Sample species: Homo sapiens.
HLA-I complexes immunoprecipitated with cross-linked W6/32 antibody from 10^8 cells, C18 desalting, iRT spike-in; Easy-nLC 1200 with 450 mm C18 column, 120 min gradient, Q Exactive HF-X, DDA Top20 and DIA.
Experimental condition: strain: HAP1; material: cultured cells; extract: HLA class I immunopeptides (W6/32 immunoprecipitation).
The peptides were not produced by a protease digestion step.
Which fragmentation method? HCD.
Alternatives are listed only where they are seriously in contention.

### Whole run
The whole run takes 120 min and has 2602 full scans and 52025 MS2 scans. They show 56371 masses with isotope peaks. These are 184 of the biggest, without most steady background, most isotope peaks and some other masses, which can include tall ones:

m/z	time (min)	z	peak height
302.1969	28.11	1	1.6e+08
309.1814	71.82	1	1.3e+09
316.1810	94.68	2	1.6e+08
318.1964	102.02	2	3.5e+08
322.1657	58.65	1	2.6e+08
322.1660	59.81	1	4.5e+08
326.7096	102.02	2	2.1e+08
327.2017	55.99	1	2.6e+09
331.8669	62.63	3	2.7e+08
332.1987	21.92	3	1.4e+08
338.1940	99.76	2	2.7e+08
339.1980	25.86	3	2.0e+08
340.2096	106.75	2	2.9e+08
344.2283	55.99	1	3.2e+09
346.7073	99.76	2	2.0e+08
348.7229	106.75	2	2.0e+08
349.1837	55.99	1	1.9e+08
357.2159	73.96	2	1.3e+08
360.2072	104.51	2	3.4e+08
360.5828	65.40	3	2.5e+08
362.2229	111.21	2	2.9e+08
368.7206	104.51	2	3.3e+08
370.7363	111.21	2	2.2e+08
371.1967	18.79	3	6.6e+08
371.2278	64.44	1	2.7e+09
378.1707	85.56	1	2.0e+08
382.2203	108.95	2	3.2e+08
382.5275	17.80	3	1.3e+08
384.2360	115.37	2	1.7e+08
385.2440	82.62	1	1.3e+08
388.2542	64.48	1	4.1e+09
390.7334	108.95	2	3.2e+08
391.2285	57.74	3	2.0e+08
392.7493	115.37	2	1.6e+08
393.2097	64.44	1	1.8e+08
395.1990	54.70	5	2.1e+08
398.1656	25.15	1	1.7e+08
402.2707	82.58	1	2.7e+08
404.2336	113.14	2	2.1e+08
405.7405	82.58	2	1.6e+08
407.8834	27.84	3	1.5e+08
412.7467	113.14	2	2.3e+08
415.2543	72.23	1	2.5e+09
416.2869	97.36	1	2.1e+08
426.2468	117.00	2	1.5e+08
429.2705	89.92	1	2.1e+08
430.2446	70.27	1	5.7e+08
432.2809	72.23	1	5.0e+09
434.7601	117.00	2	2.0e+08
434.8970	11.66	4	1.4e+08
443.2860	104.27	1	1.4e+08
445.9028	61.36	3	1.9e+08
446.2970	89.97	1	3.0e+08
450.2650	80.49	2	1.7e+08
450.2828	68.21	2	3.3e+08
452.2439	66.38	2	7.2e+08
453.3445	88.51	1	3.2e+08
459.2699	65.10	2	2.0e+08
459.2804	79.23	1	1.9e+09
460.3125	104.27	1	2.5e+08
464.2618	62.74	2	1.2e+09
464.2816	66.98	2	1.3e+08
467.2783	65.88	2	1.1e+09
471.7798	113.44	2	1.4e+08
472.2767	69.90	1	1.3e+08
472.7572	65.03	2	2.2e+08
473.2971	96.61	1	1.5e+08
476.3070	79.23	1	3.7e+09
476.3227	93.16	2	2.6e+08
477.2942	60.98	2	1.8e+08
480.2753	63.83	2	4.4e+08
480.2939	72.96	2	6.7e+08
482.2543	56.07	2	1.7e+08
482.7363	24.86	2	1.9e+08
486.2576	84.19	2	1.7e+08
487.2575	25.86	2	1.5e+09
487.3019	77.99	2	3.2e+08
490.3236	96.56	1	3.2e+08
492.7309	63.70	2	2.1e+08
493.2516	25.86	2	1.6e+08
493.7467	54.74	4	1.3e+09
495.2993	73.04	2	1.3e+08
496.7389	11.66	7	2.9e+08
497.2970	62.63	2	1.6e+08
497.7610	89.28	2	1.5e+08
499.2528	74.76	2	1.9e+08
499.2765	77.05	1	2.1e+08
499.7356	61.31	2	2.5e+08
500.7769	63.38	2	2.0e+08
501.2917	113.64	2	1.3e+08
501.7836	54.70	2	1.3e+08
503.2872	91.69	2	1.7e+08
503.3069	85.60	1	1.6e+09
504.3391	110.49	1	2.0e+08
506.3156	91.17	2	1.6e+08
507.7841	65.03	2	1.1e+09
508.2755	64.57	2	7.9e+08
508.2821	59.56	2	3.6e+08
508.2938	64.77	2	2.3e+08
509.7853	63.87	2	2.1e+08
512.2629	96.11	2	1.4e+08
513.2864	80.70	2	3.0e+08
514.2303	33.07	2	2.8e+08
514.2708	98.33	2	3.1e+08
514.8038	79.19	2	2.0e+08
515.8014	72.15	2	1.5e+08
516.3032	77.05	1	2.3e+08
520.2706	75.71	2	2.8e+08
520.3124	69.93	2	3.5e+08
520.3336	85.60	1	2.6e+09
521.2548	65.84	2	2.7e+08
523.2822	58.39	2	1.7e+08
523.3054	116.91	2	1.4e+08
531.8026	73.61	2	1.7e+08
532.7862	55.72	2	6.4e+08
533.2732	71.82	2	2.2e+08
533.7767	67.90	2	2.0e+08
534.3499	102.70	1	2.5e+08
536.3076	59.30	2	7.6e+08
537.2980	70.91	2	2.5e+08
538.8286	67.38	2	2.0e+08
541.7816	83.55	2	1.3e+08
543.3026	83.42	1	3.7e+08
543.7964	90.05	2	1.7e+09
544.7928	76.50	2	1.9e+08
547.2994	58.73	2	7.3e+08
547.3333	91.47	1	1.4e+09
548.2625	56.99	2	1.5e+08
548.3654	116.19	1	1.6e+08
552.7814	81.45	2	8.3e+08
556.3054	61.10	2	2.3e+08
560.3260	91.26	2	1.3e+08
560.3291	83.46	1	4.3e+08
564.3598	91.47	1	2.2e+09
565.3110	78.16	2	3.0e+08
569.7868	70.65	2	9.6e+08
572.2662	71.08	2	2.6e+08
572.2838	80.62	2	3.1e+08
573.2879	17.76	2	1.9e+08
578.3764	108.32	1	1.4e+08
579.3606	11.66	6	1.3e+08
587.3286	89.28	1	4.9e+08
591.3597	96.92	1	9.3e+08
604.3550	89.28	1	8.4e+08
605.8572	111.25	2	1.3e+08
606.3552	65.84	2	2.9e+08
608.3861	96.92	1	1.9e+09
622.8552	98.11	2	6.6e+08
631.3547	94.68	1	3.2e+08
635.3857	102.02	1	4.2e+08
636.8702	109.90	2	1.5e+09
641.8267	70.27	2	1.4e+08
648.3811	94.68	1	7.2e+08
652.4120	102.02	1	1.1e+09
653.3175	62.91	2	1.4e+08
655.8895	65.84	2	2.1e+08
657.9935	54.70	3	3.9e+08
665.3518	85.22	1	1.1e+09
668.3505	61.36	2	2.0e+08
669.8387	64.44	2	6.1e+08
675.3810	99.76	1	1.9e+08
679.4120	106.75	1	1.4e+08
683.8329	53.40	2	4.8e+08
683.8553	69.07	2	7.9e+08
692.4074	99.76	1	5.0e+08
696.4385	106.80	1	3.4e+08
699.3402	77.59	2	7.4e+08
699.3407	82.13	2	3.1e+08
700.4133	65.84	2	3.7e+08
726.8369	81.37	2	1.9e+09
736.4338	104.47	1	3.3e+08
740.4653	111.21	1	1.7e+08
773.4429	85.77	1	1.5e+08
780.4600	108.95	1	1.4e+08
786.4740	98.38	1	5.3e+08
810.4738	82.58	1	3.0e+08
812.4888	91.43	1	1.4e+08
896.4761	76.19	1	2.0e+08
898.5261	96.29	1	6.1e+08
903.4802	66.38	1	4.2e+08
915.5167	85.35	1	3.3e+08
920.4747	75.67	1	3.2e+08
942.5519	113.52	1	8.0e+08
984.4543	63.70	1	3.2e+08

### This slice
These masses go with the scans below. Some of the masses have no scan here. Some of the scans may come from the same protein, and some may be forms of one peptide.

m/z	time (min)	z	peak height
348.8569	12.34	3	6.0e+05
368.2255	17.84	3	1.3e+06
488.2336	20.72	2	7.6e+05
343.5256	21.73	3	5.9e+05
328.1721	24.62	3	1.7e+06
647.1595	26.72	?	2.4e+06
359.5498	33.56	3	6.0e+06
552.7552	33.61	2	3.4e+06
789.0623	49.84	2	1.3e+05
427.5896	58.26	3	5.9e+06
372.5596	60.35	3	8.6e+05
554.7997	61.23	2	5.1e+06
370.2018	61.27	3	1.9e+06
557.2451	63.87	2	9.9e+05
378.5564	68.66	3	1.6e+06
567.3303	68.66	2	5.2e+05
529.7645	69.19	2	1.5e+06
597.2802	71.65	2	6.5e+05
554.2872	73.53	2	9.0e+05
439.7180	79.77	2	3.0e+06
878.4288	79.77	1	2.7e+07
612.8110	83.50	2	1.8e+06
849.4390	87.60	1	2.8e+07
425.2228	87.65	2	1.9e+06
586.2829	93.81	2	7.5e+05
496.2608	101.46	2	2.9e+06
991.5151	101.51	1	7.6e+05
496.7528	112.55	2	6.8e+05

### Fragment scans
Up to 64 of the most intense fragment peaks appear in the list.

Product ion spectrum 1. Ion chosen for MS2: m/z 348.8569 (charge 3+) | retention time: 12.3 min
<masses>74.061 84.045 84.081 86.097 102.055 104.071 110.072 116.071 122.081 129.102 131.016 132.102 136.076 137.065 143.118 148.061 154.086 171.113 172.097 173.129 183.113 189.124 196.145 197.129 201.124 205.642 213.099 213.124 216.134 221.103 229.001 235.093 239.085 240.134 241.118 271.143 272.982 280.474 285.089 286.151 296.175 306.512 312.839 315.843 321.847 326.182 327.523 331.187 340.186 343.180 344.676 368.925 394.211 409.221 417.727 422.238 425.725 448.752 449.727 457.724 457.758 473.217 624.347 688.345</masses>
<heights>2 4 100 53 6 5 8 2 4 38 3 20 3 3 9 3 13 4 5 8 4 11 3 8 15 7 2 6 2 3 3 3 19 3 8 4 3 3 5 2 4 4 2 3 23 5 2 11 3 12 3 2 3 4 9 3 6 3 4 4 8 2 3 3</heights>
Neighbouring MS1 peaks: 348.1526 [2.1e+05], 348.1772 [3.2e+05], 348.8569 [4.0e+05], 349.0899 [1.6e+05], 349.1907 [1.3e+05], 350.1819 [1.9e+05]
Assignment: KEVSKM[Oxidation]HGL (confidence 0.99)
Source protein: Ras-like protein family member 11A (RASL11A, Q6T310)
Peak annotations: 84.045 is imm(E-H2O), 84.081 is imm(K-NH3), 86.097 is imm(L/I), 102.055 is imm(E), 110.072 is imm(H), 132.102 is y1, 171.113 is y2-H2O, 189.124 is y2, 240.134 is b2-H2O, 241.118 is b2-NH3, 326.182 is y3, 327.523 is parent-CH4SO(3+), 340.186 is b3-NH3, 343.180 is parent-NH3(3+), 344.676 is y6(2+), 394.211 is y7(2+), 409.221 is y4-CH4SO, 449.727 is y8-H2O(2+), 473.217 is y4, 624.347 is y6-CH4SO, 688.345 is y6

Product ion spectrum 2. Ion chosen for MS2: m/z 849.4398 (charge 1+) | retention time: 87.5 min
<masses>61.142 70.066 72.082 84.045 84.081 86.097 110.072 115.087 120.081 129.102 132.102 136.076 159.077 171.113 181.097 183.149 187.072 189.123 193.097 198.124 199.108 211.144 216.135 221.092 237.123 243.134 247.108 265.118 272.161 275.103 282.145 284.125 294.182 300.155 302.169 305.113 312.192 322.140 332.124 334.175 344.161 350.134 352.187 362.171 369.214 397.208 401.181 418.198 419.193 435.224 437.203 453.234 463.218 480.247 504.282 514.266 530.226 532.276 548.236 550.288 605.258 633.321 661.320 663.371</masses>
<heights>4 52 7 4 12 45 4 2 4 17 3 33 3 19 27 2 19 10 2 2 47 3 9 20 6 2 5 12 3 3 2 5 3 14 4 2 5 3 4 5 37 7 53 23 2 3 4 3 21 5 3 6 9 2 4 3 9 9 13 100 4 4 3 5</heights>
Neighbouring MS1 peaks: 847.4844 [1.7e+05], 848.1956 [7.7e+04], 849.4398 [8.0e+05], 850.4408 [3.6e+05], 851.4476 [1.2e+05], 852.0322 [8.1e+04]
Assignment: GEIPTYGL (confidence 0.99)
Source protein: U4/U6.U5 tri-snRNP-associated protein 1 (SART1, O43290)
Peak annotations: 70.066 is imm(P), 84.045 is imm(E-H2O), 86.097 is imm(L/I), 132.102 is y1, 136.076 is imm(Y), 159.077 is a2, 171.113 is y2-H2O, 181.097 is int. PT-H2O, 183.149 is int. IP-CO, 187.072 is b2, 189.123 is y2, 193.097 is int. YG-CO, 199.108 is int. PT, 211.144 is int. IP, 221.092 is int. YG, 237.123 is int. TY-CO, 243.134 is int. EI, 247.108 is int. TY-H2O, 265.118 is int. TY, 272.161 is a3, 294.182 is int. IPT-H2O, 300.155 is b3, 312.192 is int. IPT, 322.140 is int. TYG, 334.175 is y3-H2O, 344.161 is int. PTY-H2O, 352.187 is y3, 362.171 is int. PTY, 369.214 is a4, 397.208 is b4, 419.193 is int. PTYG, 435.224 is y4-H2O, 453.234 is y4, 480.247 is b5-H2O, 532.276 is y5-H2O, 550.288 is y5, 633.321 is a6, 661.320 is b6, 663.371 is y6

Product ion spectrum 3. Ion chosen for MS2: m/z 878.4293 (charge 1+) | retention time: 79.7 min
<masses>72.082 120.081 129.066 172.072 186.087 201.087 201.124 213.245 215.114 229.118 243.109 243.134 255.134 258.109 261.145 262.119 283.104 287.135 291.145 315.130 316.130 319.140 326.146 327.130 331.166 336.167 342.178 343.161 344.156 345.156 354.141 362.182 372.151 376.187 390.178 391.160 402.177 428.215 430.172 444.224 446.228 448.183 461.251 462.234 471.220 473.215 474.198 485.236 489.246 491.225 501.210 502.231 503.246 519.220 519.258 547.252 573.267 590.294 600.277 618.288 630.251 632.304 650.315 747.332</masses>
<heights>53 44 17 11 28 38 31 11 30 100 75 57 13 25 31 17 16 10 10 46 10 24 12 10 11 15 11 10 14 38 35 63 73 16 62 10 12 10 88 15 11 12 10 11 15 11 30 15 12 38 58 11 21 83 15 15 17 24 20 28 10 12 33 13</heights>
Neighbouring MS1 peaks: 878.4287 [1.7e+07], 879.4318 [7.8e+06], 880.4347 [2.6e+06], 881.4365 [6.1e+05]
Assignment: VEFGGGAEL (confidence 0.99)
Source protein: Ubiquitin-related modifier 1 (URM1, Q9BTM9)
Peak annotations: 72.082 is imm(V), 120.081 is imm(F), 172.072 is int. GGG, 186.087 is int. GGA, 201.124 is a2, 229.118 is b2, 243.109 is int. GGGA, 243.134 is y2-H2O, 258.109 is int. GAE, 261.145 is y2, 262.119 is int. FGG, 315.130 is int. GGAE, 319.140 is int. FGGG, 376.187 is b3, 391.160 is int. EFGG, 428.215 is y5-H2O, 446.228 is y5, 485.236 is y6-H2O, 503.246 is y6, 519.258 is a6, 547.252 is b6, 590.294 is a7, 600.277 is b7-H2O, 618.288 is b7, 632.304 is y7-H2O, 650.315 is y7, 747.332 is b8

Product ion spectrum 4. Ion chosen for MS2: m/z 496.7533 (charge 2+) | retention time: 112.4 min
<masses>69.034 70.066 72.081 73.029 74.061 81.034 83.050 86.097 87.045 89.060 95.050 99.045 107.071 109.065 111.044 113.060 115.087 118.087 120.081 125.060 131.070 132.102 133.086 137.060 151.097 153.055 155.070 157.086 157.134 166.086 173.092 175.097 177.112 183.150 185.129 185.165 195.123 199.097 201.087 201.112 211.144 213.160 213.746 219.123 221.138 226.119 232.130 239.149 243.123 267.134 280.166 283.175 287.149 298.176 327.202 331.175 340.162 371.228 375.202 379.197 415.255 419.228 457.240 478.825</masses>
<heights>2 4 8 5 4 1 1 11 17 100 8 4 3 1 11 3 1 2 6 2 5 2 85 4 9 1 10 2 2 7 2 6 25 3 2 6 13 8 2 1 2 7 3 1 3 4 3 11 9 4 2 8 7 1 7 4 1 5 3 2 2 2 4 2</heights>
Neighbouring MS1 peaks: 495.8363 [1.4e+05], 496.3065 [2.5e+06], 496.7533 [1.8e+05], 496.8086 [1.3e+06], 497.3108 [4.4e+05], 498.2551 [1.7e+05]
Assignment: no reliable match

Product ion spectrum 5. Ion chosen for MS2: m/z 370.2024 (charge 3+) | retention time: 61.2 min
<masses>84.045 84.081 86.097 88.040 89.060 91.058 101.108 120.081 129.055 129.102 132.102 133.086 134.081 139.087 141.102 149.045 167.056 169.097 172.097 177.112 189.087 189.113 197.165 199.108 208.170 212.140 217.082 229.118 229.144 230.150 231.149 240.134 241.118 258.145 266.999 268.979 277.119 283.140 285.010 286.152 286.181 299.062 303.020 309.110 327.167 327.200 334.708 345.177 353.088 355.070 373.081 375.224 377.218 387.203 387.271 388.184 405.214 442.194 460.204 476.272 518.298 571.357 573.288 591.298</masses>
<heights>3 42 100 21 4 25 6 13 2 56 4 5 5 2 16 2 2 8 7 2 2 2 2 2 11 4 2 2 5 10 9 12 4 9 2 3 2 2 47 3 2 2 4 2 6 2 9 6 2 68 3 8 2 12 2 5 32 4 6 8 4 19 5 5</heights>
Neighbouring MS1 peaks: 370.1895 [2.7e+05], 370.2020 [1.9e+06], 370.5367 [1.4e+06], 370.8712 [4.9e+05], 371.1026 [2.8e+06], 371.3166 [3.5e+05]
Assignment: KEFLDTKDL (confidence 0.99)
Source protein: Inactive phospholipase C-like protein 2 (PLCL2, Q9UPR0)
Peak annotations: 84.045 is imm(E-H2O), 84.081 is imm(K-NH3), 86.097 is imm(L/I), 88.040 is imm(D), 101.108 is a1, 120.081 is imm(F), 132.102 is y1, 229.118 is y2-H2O, 230.150 is a2, 240.134 is b2-H2O, 241.118 is b2-NH3, 258.145 is b2, 327.167 is int. DTK-H2O, 345.177 is int. DTK, 375.224 is y3, 377.218 is a3, 387.203 is b3-H2O, 388.184 is b3-NH3, 405.214 is b3, 460.204 is int. DTKD, 476.272 is y4, 518.298 is b4, 573.288 is y5-H2O, 591.298 is y5

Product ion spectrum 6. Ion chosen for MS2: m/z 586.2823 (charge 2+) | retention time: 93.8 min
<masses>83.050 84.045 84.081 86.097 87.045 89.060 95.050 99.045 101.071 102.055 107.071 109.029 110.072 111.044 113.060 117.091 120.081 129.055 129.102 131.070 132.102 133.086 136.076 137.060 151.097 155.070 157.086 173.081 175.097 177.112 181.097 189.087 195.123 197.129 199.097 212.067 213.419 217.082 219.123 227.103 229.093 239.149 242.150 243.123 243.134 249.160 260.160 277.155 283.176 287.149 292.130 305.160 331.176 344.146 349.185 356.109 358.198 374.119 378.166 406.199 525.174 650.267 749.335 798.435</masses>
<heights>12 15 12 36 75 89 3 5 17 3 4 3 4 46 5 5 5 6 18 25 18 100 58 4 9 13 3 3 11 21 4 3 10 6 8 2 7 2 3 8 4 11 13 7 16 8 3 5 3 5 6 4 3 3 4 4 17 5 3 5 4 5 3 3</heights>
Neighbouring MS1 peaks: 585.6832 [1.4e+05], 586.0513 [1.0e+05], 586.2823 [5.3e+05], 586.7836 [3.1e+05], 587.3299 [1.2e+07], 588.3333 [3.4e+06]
Assignment: YLEEDVYQL (confidence 0.99)
Source protein: Microtubule cross-linking factor 1 (MTCL1, Q9Y4B5)
Peak annotations: 84.045 is imm(E-H2O), 86.097 is imm(L/I), 101.071 is imm(Q), 102.055 is imm(E), 132.102 is y1, 136.076 is imm(Y), 242.150 is y2-H2O, 243.134 is y2-NH3, 249.160 is a2, 260.160 is y2, 277.155 is b2, 406.199 is b3, 650.267 is b5, 749.335 is b6

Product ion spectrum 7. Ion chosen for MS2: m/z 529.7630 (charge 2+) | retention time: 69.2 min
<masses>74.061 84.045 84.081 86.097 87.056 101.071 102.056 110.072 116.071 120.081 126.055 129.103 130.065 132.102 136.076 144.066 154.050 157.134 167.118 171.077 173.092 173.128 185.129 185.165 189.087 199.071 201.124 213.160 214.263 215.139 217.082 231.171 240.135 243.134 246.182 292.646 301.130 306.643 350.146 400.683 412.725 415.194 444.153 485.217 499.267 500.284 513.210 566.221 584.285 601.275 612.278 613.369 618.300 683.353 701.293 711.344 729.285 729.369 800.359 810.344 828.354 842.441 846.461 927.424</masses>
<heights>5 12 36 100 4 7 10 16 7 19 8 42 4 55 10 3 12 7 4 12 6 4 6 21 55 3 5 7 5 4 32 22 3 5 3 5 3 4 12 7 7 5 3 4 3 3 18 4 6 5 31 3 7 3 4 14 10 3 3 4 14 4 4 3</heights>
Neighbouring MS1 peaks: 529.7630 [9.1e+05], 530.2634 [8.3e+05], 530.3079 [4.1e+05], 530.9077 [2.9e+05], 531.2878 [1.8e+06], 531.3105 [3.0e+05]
Assignment: SEPDHYVVI (confidence 0.98)
Source protein: Transferrin receptor protein 2 (TFR2, Q9UP52)
Peak annotations: 84.045 is imm(E-H2O), 86.097 is imm(L/I), 102.056 is imm(E), 110.072 is imm(H), 132.102 is y1, 136.076 is imm(Y), 189.087 is a2, 199.071 is b2-H2O, 213.160 is y2-H2O, 217.082 is b2, 231.171 is y2, 301.130 is int. HY, 350.146 is int. PDH, 499.267 is int. HYVV, 513.210 is int. PDHY, 566.221 is b5, 612.278 is int. PDHYV, 701.293 is a6, 711.344 is int. PDHYVV, 729.285 is b6, 800.359 is a7, 810.344 is b7-H2O, 828.354 is b7, 842.441 is y7, 927.424 is b8

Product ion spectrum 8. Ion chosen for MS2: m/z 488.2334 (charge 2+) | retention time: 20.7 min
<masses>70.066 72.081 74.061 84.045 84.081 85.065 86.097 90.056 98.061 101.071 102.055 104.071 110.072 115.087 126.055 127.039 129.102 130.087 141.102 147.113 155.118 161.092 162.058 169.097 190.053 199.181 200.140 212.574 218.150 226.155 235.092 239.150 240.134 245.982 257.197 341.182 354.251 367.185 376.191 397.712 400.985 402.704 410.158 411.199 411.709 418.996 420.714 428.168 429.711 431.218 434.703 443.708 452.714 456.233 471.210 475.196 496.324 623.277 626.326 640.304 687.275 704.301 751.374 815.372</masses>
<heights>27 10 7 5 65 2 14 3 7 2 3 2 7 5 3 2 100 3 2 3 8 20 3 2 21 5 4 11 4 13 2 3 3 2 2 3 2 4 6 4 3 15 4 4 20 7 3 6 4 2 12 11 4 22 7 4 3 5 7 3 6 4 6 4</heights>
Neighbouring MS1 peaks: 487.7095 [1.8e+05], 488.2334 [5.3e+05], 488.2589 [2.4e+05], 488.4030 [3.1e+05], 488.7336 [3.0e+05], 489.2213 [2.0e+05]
Assignment: [Acetyl]-M[Oxidation]ERPDKAA (confidence 0.99)
Source protein: Vacuolar ATPase assembly integral membrane protein VMA21 (VMA21, Q3ZAQ7)
Peak annotations: 70.066 is imm(P), 84.045 is imm(E-H2O), 84.081 is imm(K-NH3), 90.056 is y1, 102.055 is imm(E), 161.092 is y2, 162.058 is a1, 190.053 is b1, 411.199 is b3-CH4SO, 434.703 is b7-H2O(2+), 443.708 is b7(2+), 456.233 is parent-CH4SO(2+), 475.196 is b3, 623.277 is b5-CH4SO, 687.275 is b5, 751.374 is b6-CH4SO, 815.372 is b6

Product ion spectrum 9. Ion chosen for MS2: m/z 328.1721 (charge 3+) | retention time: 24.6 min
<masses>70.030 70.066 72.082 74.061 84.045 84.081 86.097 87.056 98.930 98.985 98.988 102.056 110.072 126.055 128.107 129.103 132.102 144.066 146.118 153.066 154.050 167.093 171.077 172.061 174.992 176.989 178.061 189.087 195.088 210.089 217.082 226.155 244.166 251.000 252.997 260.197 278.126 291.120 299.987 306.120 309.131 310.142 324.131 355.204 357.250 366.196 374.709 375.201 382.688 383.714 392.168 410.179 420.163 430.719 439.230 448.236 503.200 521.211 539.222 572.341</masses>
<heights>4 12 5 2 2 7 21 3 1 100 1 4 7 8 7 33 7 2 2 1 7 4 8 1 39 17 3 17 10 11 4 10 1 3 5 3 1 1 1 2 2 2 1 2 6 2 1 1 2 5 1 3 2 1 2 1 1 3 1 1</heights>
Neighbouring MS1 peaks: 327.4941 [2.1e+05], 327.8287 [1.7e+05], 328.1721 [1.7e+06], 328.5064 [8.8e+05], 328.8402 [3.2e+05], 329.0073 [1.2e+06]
Assignment: SEGHNTPKL (confidence 0.99)
Source protein: MORC family CW-type zinc finger protein 4 (MORC4, Q8TE76)
Peak annotations: 70.066 is imm(P), 74.061 is imm(T), 84.045 is imm(E-H2O), 84.081 is imm(K-NH3), 86.097 is imm(L/I), 87.056 is imm(N), 102.056 is imm(E), 110.072 is imm(H), 132.102 is y1, 189.087 is a2, 217.082 is b2, 260.197 is y2, 306.120 is int. EGH-H2O, 309.131 is int. GHN, 324.131 is int. EGH, 355.204 is y6(2+), 357.250 is y3, 374.709 is y7-H2O(2+), 375.201 is y7-NH3(2+), 383.714 is y7(2+), 410.179 is int. GHNT, 439.230 is y8-H2O(2+), 448.236 is y8(2+), 572.341 is y5

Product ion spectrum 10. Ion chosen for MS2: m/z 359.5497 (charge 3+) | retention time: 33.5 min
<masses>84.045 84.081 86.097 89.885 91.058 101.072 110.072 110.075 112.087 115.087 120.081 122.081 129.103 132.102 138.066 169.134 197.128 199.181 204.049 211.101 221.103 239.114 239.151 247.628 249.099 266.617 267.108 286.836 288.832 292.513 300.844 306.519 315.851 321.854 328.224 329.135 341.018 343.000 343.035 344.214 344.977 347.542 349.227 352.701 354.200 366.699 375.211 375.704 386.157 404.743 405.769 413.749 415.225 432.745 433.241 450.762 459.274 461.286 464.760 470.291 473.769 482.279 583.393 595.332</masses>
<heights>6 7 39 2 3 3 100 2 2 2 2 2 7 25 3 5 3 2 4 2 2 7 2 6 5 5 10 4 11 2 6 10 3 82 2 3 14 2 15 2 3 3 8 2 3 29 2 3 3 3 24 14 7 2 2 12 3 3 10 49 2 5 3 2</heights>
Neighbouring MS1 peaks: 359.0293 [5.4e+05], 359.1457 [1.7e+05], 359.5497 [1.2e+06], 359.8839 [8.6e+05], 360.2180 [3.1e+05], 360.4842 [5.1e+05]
Assignment: no reliable match

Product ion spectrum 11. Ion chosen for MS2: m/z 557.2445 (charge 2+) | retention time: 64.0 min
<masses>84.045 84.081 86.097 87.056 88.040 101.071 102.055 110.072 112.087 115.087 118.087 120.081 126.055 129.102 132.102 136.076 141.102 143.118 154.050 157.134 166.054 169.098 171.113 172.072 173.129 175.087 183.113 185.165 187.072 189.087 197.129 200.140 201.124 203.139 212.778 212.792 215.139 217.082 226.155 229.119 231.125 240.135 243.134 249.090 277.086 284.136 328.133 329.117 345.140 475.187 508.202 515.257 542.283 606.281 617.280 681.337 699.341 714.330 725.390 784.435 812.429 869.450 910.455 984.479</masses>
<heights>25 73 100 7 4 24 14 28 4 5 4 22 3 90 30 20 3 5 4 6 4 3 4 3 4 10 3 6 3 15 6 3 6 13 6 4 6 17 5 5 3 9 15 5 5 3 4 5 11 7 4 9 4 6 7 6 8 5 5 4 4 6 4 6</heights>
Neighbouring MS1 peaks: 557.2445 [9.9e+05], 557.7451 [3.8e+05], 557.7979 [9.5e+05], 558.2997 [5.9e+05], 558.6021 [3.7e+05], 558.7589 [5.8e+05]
Assignment: SEQYPTM[Oxidation]EL (confidence 0.95)
Source protein: Inactive phospholipase C-like protein 2 (PLCL2, Q9UPR0)
Peak annotations: 84.045 is imm(E-H2O), 86.097 is imm(L/I), 101.071 is imm(Q), 102.055 is imm(E), 132.102 is y1, 136.076 is imm(Y), 189.087 is a2, 217.082 is b2, 243.134 is y2-H2O, 345.140 is b3, 475.187 is int. PTM[Oxidation]E, 508.202 is b4, 542.283 is y5-CH4SO, 606.281 is y5

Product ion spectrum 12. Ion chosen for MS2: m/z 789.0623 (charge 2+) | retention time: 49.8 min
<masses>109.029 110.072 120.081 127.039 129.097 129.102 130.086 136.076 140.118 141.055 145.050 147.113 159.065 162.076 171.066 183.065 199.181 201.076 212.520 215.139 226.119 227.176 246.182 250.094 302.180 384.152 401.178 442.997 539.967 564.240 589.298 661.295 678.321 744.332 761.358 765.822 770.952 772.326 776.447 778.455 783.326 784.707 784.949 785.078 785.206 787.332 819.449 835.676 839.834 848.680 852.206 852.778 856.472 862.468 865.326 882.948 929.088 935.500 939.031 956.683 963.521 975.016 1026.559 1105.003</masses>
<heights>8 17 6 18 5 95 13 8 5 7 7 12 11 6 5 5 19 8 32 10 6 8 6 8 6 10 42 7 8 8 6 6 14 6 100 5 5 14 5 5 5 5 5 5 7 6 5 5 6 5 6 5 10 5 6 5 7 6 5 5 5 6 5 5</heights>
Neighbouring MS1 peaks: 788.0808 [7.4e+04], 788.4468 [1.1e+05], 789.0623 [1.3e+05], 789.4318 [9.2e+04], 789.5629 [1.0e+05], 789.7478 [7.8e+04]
Assignment: no confident match

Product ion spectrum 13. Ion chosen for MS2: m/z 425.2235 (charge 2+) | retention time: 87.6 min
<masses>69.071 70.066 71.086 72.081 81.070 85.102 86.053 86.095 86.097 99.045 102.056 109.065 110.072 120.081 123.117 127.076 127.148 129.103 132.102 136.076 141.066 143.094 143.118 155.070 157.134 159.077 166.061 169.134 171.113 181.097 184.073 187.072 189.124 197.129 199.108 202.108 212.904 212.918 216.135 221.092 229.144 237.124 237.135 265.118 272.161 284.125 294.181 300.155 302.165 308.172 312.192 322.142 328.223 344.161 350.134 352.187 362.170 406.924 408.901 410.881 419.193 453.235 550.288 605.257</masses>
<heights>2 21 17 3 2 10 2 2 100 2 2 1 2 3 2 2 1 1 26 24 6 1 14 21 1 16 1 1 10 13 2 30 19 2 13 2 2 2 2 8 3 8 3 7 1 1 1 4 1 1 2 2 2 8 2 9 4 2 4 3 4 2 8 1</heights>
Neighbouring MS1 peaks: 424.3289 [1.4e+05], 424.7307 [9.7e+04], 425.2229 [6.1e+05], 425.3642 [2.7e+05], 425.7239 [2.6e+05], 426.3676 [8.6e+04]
Same neutral mass as scan 2, in a different charge state and at about the same time. The peaks in common include scan 2's b2, b3, y1, y2, y3, y4 and y5.
Assignment: GEIPTYGL (confidence 0.99)
Source protein: U4/U6.U5 tri-snRNP-associated protein 1 (SART1, O43290)
Peak annotations: 70.066 is imm(P), 86.097 is imm(L/I), 102.056 is imm(E), 132.102 is y1, 136.076 is imm(Y), 159.077 is a2, 171.113 is y2-H2O, 181.097 is int. PT-H2O, 187.072 is b2, 189.124 is y2, 199.108 is int. PT, 221.092 is int. YG, 237.124 is int. TY-CO, 265.118 is int. TY, 272.161 is a3, 294.181 is int. IPT-H2O, 300.155 is b3, 312.192 is int. IPT, 322.142 is int. TYG, 344.161 is int. PTY-H2O, 352.187 is y3, 362.170 is int. PTY, 419.193 is int. PTYG, 453.235 is y4, 550.288 is y5

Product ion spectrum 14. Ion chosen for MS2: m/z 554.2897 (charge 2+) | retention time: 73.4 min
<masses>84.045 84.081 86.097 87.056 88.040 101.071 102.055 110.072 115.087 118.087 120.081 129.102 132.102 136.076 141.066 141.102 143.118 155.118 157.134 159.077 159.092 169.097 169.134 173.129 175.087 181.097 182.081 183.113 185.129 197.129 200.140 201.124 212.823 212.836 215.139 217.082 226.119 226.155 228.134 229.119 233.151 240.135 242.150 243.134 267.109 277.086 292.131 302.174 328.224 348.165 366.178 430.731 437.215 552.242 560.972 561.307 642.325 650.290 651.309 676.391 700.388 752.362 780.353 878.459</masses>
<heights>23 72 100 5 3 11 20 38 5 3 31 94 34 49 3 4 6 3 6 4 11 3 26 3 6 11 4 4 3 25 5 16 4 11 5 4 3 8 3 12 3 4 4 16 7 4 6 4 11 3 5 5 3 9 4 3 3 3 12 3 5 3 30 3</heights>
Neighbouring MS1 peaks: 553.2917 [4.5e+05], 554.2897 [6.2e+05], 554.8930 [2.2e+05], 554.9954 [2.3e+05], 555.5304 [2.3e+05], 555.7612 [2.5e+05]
Assignment: HEVADVEPVL (confidence 0.99)
Source protein: Tubulin-specific chaperone D (TBCD, Q9BTW9)
Peak annotations: 84.045 is imm(E-H2O), 86.097 is imm(L/I), 88.040 is imm(D), 102.055 is imm(E), 110.072 is imm(H), 132.102 is y1, 267.109 is b2, 328.224 is y3, 348.165 is b3-H2O, 366.178 is b3, 437.215 is b4, 552.242 is b5, 651.309 is b6, 752.362 is a7, 780.353 is b7

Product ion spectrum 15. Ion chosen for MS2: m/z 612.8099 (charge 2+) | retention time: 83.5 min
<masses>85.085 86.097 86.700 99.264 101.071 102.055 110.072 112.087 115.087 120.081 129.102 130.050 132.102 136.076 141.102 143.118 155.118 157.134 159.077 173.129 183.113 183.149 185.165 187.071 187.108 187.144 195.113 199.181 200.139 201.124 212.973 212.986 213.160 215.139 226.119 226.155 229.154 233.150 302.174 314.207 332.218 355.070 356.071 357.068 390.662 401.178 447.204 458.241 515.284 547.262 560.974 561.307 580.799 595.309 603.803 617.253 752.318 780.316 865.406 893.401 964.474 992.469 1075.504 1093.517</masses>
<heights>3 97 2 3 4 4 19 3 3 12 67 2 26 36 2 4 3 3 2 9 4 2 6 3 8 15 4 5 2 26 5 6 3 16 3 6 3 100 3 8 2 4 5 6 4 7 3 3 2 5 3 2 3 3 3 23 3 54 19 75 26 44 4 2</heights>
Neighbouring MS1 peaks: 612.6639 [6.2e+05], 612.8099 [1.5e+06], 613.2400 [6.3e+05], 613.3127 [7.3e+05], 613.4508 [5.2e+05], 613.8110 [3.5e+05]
Assignment: REDSEYLVTL (confidence 0.99)
Source protein: Microtubule cross-linking factor 1 (MTCL1, Q9Y4B5)
Peak annotations: 86.097 is imm(L/I), 102.055 is imm(E), 112.087 is imm(R-NH3), 132.102 is y1, 136.076 is imm(Y), 173.129 is int. VT-CO, 183.113 is int. VT-H2O, 185.165 is int. LV-CO, 201.124 is int. VT, 213.160 is int. LV, 215.139 is y2-H2O, 233.150 is y2, 314.207 is y3-H2O, 332.218 is y3, 390.662 is b6(2+), 401.178 is b3, 447.204 is b7(2+), 547.262 is b9(2+), 603.803 is parent-H2O(2+), 617.253 is b5, 752.318 is a6, 780.316 is b6, 865.406 is a7, 893.401 is b7, 964.474 is a8, 992.469 is b8, 1075.504 is b9-H2O, 1093.517 is b9

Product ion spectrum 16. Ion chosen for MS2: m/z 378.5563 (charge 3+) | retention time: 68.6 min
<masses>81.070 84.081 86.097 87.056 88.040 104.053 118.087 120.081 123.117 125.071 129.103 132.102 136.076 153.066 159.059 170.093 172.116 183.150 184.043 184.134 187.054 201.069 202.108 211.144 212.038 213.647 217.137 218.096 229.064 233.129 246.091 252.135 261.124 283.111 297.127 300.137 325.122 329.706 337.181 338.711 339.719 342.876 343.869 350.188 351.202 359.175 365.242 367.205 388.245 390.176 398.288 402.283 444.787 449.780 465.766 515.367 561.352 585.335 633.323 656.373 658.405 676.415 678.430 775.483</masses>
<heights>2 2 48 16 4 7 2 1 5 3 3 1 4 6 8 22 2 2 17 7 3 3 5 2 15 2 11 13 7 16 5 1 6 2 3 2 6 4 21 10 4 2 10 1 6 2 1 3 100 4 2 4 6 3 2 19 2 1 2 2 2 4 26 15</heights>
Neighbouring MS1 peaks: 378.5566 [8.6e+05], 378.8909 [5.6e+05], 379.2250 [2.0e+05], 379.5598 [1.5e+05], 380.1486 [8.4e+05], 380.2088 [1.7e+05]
Assignment: NMIPYLRKV (confidence 0.99)
Source protein: Kinetochore-associated protein 1 (KNTC1, P50748)
Peak annotations: 84.081 is imm(K-NH3), 86.097 is imm(L/I), 87.056 is a1, 104.053 is imm(M), 118.087 is y1, 136.076 is imm(Y), 183.150 is int. IP-CO, 211.144 is int. IP, 218.096 is a2, 229.064 is b2-NH3, 233.129 is int. PY-CO, 246.091 is b2, 261.124 is int. PY, 339.719 is y5(2+), 359.175 is b3, 388.245 is y6(2+), 398.288 is int. LRK, 402.283 is y3, 444.787 is y7(2+), 515.367 is y4, 561.352 is int. YLRK, 658.405 is int. PYLRK, 678.430 is y5, 775.483 is y6

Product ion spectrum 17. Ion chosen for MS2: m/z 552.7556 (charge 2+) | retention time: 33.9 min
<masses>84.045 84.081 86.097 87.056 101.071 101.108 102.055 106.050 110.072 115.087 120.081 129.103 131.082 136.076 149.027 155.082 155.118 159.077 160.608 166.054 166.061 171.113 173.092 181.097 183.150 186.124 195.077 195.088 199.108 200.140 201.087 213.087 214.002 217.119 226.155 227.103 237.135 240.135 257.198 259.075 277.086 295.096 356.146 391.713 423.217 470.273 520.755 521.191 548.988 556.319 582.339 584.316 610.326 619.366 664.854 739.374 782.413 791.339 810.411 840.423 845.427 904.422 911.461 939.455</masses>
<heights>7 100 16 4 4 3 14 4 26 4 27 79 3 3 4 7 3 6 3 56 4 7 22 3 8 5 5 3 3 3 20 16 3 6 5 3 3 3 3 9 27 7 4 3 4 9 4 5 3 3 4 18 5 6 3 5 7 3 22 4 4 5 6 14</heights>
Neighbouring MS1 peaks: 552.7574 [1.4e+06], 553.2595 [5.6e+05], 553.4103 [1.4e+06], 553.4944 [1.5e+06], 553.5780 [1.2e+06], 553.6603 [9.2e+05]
Assignment: AELRNPEEM[Oxidation] (confidence 0.99)
Source protein: Tubulin-specific chaperone D (TBCD, Q9BTW9)
Peak annotations: 84.045 is imm(E-H2O), 86.097 is imm(L/I), 87.056 is imm(N), 102.055 is imm(E), 166.054 is y1, 173.092 is a2, 201.087 is b2, 277.086 is y2-H2O, 295.096 is y2, 356.146 is int. PEE, 470.273 is b4, 520.755 is parent-CH4SO(2+), 521.191 is y4, 556.319 is a5, 584.316 is b5, 782.413 is a7, 791.339 is y6, 810.411 is b7, 840.423 is y7-CH4SO, 904.422 is y7, 911.461 is a8, 939.455 is b8

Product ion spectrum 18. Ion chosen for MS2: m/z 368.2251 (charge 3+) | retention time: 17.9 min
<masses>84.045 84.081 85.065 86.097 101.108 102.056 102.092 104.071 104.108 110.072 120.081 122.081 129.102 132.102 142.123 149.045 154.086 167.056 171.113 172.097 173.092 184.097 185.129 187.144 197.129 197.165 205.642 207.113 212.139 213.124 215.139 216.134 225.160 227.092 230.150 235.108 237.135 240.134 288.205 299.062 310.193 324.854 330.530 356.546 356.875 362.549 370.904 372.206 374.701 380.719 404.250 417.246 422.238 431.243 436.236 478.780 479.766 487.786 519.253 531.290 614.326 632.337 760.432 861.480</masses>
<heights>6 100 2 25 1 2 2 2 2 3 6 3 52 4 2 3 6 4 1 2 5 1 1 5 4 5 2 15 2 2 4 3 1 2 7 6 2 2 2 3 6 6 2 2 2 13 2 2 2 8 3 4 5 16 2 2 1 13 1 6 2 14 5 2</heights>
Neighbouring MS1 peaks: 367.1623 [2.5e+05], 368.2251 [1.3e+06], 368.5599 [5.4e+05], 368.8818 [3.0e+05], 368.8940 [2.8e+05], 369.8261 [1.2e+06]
Assignment: KLTKTNERL (confidence 0.99)
Source protein: Ankyrin repeat domain-containing protein 26 (ANKRD26, Q9UPS8)
Peak annotations: 84.045 is imm(E-H2O), 84.081 is imm(K-NH3), 86.097 is imm(L/I), 101.108 is a1, 102.056 is imm(E), 132.102 is y1, 225.160 is b2-NH3, 288.205 is y2, 362.549 is parent-NH3(3+), 372.206 is y6-NH3(2+), 380.719 is y6(2+), 417.246 is y3, 422.238 is y7-H2O(2+), 431.243 is y7(2+), 478.780 is y8-H2O(2+), 487.786 is y8(2+), 531.290 is y4, 614.326 is y5-H2O, 632.337 is y5, 760.432 is y6, 861.480 is y7

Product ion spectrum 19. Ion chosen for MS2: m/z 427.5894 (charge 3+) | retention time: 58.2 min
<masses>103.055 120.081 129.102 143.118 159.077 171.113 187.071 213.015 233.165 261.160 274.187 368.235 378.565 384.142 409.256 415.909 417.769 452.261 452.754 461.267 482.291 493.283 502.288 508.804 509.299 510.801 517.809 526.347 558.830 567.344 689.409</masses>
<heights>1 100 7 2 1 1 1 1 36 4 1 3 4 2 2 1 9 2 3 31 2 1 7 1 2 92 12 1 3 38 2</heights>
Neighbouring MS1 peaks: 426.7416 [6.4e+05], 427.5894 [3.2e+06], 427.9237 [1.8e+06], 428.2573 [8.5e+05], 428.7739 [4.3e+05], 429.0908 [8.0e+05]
Assignment: FLGEKYIRRV (confidence 0.99)
Source protein: Large ribosomal subunit protein uL6 (RPL9, P32969)
Peak annotations: 120.081 is imm(F), 143.118 is int. LG-CO, 159.077 is int. GE-CO, 171.113 is int. LG, 187.071 is int. GE, 233.165 is a2, 261.160 is b2, 274.187 is y2, 378.565 is y9(3+), 409.256 is y6-NH3(2+), 417.769 is y6(2+), 482.291 is y7(2+), 502.288 is y8-NH3(2+), 510.801 is y8(2+), 526.347 is y4-NH3, 558.830 is y9-NH3(2+), 567.344 is y9(2+), 689.409 is y5-NH3

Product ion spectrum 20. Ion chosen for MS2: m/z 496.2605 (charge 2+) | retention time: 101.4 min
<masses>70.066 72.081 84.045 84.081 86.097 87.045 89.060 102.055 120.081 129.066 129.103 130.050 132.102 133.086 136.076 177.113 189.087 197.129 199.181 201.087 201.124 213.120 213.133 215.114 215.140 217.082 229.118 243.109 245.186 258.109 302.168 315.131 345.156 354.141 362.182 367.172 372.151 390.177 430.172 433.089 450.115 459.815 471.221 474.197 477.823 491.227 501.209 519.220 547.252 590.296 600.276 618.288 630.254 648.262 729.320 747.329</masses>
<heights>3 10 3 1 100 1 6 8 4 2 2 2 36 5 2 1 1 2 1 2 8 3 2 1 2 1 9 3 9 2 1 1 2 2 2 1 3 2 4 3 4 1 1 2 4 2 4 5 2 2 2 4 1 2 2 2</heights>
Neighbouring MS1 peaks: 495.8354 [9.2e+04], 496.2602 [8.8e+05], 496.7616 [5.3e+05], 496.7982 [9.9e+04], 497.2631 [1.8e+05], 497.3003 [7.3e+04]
Against scan 3, this peptide measures about 113.08 Da heavier. The peaks in common include that scan's b2, b6, b7 and b8.
Assignment: VEFGGGAELL (confidence 0.95)
Source protein: Ubiquitin-related modifier 1 (URM1, Q9BTM9)
Peak annotations: 72.081 is imm(V), 84.045 is imm(E-H2O), 86.097 is imm(L/I), 102.055 is imm(E), 120.081 is imm(F), 129.066 is int. GA, 132.102 is y1, 201.087 is int. AE, 201.124 is a2, 229.118 is b2, 243.109 is int. GGGA, 245.186 is y2, 258.109 is int. GAE, 315.131 is int. GGAE, 547.252 is b6, 590.296 is a7, 600.276 is b7-H2O, 618.288 is b7, 729.320 is b8-H2O, 747.329 is b8

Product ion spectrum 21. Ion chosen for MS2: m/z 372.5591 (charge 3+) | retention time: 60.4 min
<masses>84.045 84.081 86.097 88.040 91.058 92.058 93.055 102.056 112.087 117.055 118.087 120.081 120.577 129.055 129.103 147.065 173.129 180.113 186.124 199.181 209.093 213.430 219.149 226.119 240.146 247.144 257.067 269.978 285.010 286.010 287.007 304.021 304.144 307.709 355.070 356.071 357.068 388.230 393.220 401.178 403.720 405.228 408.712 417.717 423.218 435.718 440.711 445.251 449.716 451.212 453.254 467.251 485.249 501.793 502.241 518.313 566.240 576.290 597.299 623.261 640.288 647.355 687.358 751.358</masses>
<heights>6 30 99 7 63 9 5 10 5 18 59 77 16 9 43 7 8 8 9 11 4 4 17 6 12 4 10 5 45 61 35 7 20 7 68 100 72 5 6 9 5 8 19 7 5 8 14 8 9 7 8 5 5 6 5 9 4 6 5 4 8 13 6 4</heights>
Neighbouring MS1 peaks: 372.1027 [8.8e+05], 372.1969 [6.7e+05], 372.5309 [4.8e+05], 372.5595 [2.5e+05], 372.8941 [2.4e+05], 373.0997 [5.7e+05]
Assignment: LLNKEIMRV (confidence 0.99)
Source protein: Kinetochore-associated protein 1 (KNTC1, P50748)
Peak annotations: 84.045 is imm(E-H2O), 84.081 is imm(K-NH3), 86.097 is imm(L/I), 102.056 is imm(E), 112.087 is imm(R-NH3), 118.087 is y1, 199.181 is a2, 388.230 is y6(2+), 405.228 is y3, 445.251 is y7(2+), 501.793 is y8(2+), 518.313 is y4, 647.355 is y5
Further peaks fit a co-eluting peptide: RM[Oxidation]FDGKFVV (3+, m/z 372.20): 304.144 is b2, 451.212 is b3, 566.240 is b4, 623.261 is b5, 751.358 is b6

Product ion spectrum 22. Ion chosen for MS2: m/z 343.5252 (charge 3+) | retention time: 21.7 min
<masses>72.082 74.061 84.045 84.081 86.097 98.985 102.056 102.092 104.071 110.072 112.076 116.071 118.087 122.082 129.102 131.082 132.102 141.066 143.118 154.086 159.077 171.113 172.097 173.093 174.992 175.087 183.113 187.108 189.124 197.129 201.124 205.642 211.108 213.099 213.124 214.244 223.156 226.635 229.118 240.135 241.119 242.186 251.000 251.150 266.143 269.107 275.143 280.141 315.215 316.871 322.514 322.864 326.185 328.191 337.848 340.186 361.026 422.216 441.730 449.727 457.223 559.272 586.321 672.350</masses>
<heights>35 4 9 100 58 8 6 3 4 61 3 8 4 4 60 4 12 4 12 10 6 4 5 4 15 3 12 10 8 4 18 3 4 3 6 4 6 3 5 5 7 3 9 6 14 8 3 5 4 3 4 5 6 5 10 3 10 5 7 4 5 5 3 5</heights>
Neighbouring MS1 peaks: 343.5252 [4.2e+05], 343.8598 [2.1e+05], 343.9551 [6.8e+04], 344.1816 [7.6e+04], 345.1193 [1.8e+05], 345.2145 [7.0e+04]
Against scan 1, this peptide measures about 16.00 Da lighter. The peaks in common include scan 1's y1, y2 and y3. Moved by the same mass: that scan's y4 to 457.223, y6 to 672.350.
Assignment: KEVSKMHGL (confidence 0.99)
Source protein: Ras-like protein family member 11A (RASL11A, Q6T310)
Peak annotations: 72.082 is imm(V), 84.045 is imm(E-H2O), 84.081 is imm(K-NH3), 86.097 is imm(L/I), 102.056 is imm(E), 110.072 is imm(H), 132.102 is y1, 171.113 is y2-H2O, 189.124 is y2, 229.118 is y4(2+), 240.135 is b2-H2O, 241.119 is b2-NH3, 326.185 is y3, 337.848 is parent-NH3(3+), 340.186 is b3-NH3, 441.730 is y8-H2O(2+), 457.223 is y4, 672.350 is y6

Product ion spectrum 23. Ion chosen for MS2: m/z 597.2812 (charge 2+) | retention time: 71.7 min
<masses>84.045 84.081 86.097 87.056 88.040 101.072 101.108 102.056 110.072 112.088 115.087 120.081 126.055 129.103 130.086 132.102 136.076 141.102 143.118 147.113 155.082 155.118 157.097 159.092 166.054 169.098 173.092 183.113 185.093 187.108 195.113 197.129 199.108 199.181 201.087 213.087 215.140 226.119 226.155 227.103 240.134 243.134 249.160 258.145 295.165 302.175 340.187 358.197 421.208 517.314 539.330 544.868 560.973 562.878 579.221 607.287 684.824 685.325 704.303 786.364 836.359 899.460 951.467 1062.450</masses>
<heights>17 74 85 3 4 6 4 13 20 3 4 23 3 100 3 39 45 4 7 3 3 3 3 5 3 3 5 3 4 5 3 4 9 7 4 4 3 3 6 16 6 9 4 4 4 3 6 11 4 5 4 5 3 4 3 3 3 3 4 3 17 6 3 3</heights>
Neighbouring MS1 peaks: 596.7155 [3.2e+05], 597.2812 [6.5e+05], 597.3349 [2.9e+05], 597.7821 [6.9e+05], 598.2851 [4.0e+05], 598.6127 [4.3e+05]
Assignment: KEYWNDPEL (confidence 0.99)
Source protein: Protein KRI1 homolog (KRI1, Q8N9T8)
Peak annotations: 84.045 is imm(E-H2O), 84.081 is imm(K-NH3), 86.097 is imm(L/I), 87.056 is imm(N), 88.040 is imm(D), 101.108 is a1, 102.056 is imm(E), 132.102 is y1, 136.076 is imm(Y), 159.092 is imm(W), 240.134 is b2-H2O, 243.134 is y2-H2O, 258.145 is b2, 340.187 is y3-H2O, 358.197 is y3, 421.208 is b3, 579.221 is int. YWND, 607.287 is b4, 704.303 is b5-NH3, 836.359 is b6, 1062.450 is b8

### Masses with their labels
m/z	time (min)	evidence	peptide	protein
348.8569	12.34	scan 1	KEVSKM[Oxidation]HGL	RASL11A
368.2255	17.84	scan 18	KLTKTNERL	ANKRD26
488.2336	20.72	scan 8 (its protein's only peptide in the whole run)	[Acetyl]-M[Oxidation]ERPDKAA	VMA21 (rests on one peptide)
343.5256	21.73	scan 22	KEVSKMHGL	RASL11A
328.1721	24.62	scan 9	SEGHNTPKL	MORC4
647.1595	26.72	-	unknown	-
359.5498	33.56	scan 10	unknown	-
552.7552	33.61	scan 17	AELRNPEEM[Oxidation]	TBCD
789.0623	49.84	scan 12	unknown	-
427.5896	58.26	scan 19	FLGEKYIRRV	RPL9
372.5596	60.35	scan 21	LLNKEIMRV	KNTC1
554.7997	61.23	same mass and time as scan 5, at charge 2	KEFLDTKDL	PLCL2
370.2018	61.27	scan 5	KEFLDTKDL	PLCL2
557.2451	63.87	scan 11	SEQYPTM[Oxidation]EL	PLCL2
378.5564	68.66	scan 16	NMIPYLRKV	KNTC1
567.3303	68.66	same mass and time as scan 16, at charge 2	NMIPYLRKV	KNTC1
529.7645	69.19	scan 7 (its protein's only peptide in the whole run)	SEPDHYVVI	TFR2 (rests on one peptide)
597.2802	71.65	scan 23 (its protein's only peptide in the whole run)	KEYWNDPEL	KRI1 (rests on one peptide)
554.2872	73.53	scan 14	HEVADVEPVL	TBCD
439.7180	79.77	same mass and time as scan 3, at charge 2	VEFGGGAEL	URM1
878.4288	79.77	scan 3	VEFGGGAEL	URM1
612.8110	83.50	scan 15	REDSEYLVTL	MTCL1
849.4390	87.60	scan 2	GEIPTYGL	SART1
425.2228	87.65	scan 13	GEIPTYGL	SART1
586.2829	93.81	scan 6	YLEEDVYQL	MTCL1
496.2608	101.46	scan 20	VEFGGGAELL	URM1
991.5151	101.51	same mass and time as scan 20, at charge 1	VEFGGGAELL	URM1
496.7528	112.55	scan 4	unknown	-

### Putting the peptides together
- Scans 3 and 20: 2 peptides of Ubiquitin-related modifier 1 (URM1, Q9BTM9). These scans cover residues 9-18 of its 101 residues.
- Scans 5 and 11: 2 peptides of Inactive phospholipase C-like protein 2 (PLCL2, Q9UPR0). These scans cover residues 355-363 and 981-989 of its 1127 residues.
- Scans 6 and 15: 2 peptides of Microtubule cross-linking factor 1 (MTCL1, Q9Y4B5). These scans cover residues 368-376 and 808-817 of its 1905 residues.
- Scans 14 and 17: 2 peptides of Tubulin-specific chaperone D (TBCD, Q9BTW9). These scans cover residues 124-133 and 762-770 of its 1192 residues.
- Scans 16 and 21: 2 peptides of Kinetochore-associated protein 1 (KNTC1, P50748). These scans cover residues 856-864 and 1990-1998 of its 2209 residues.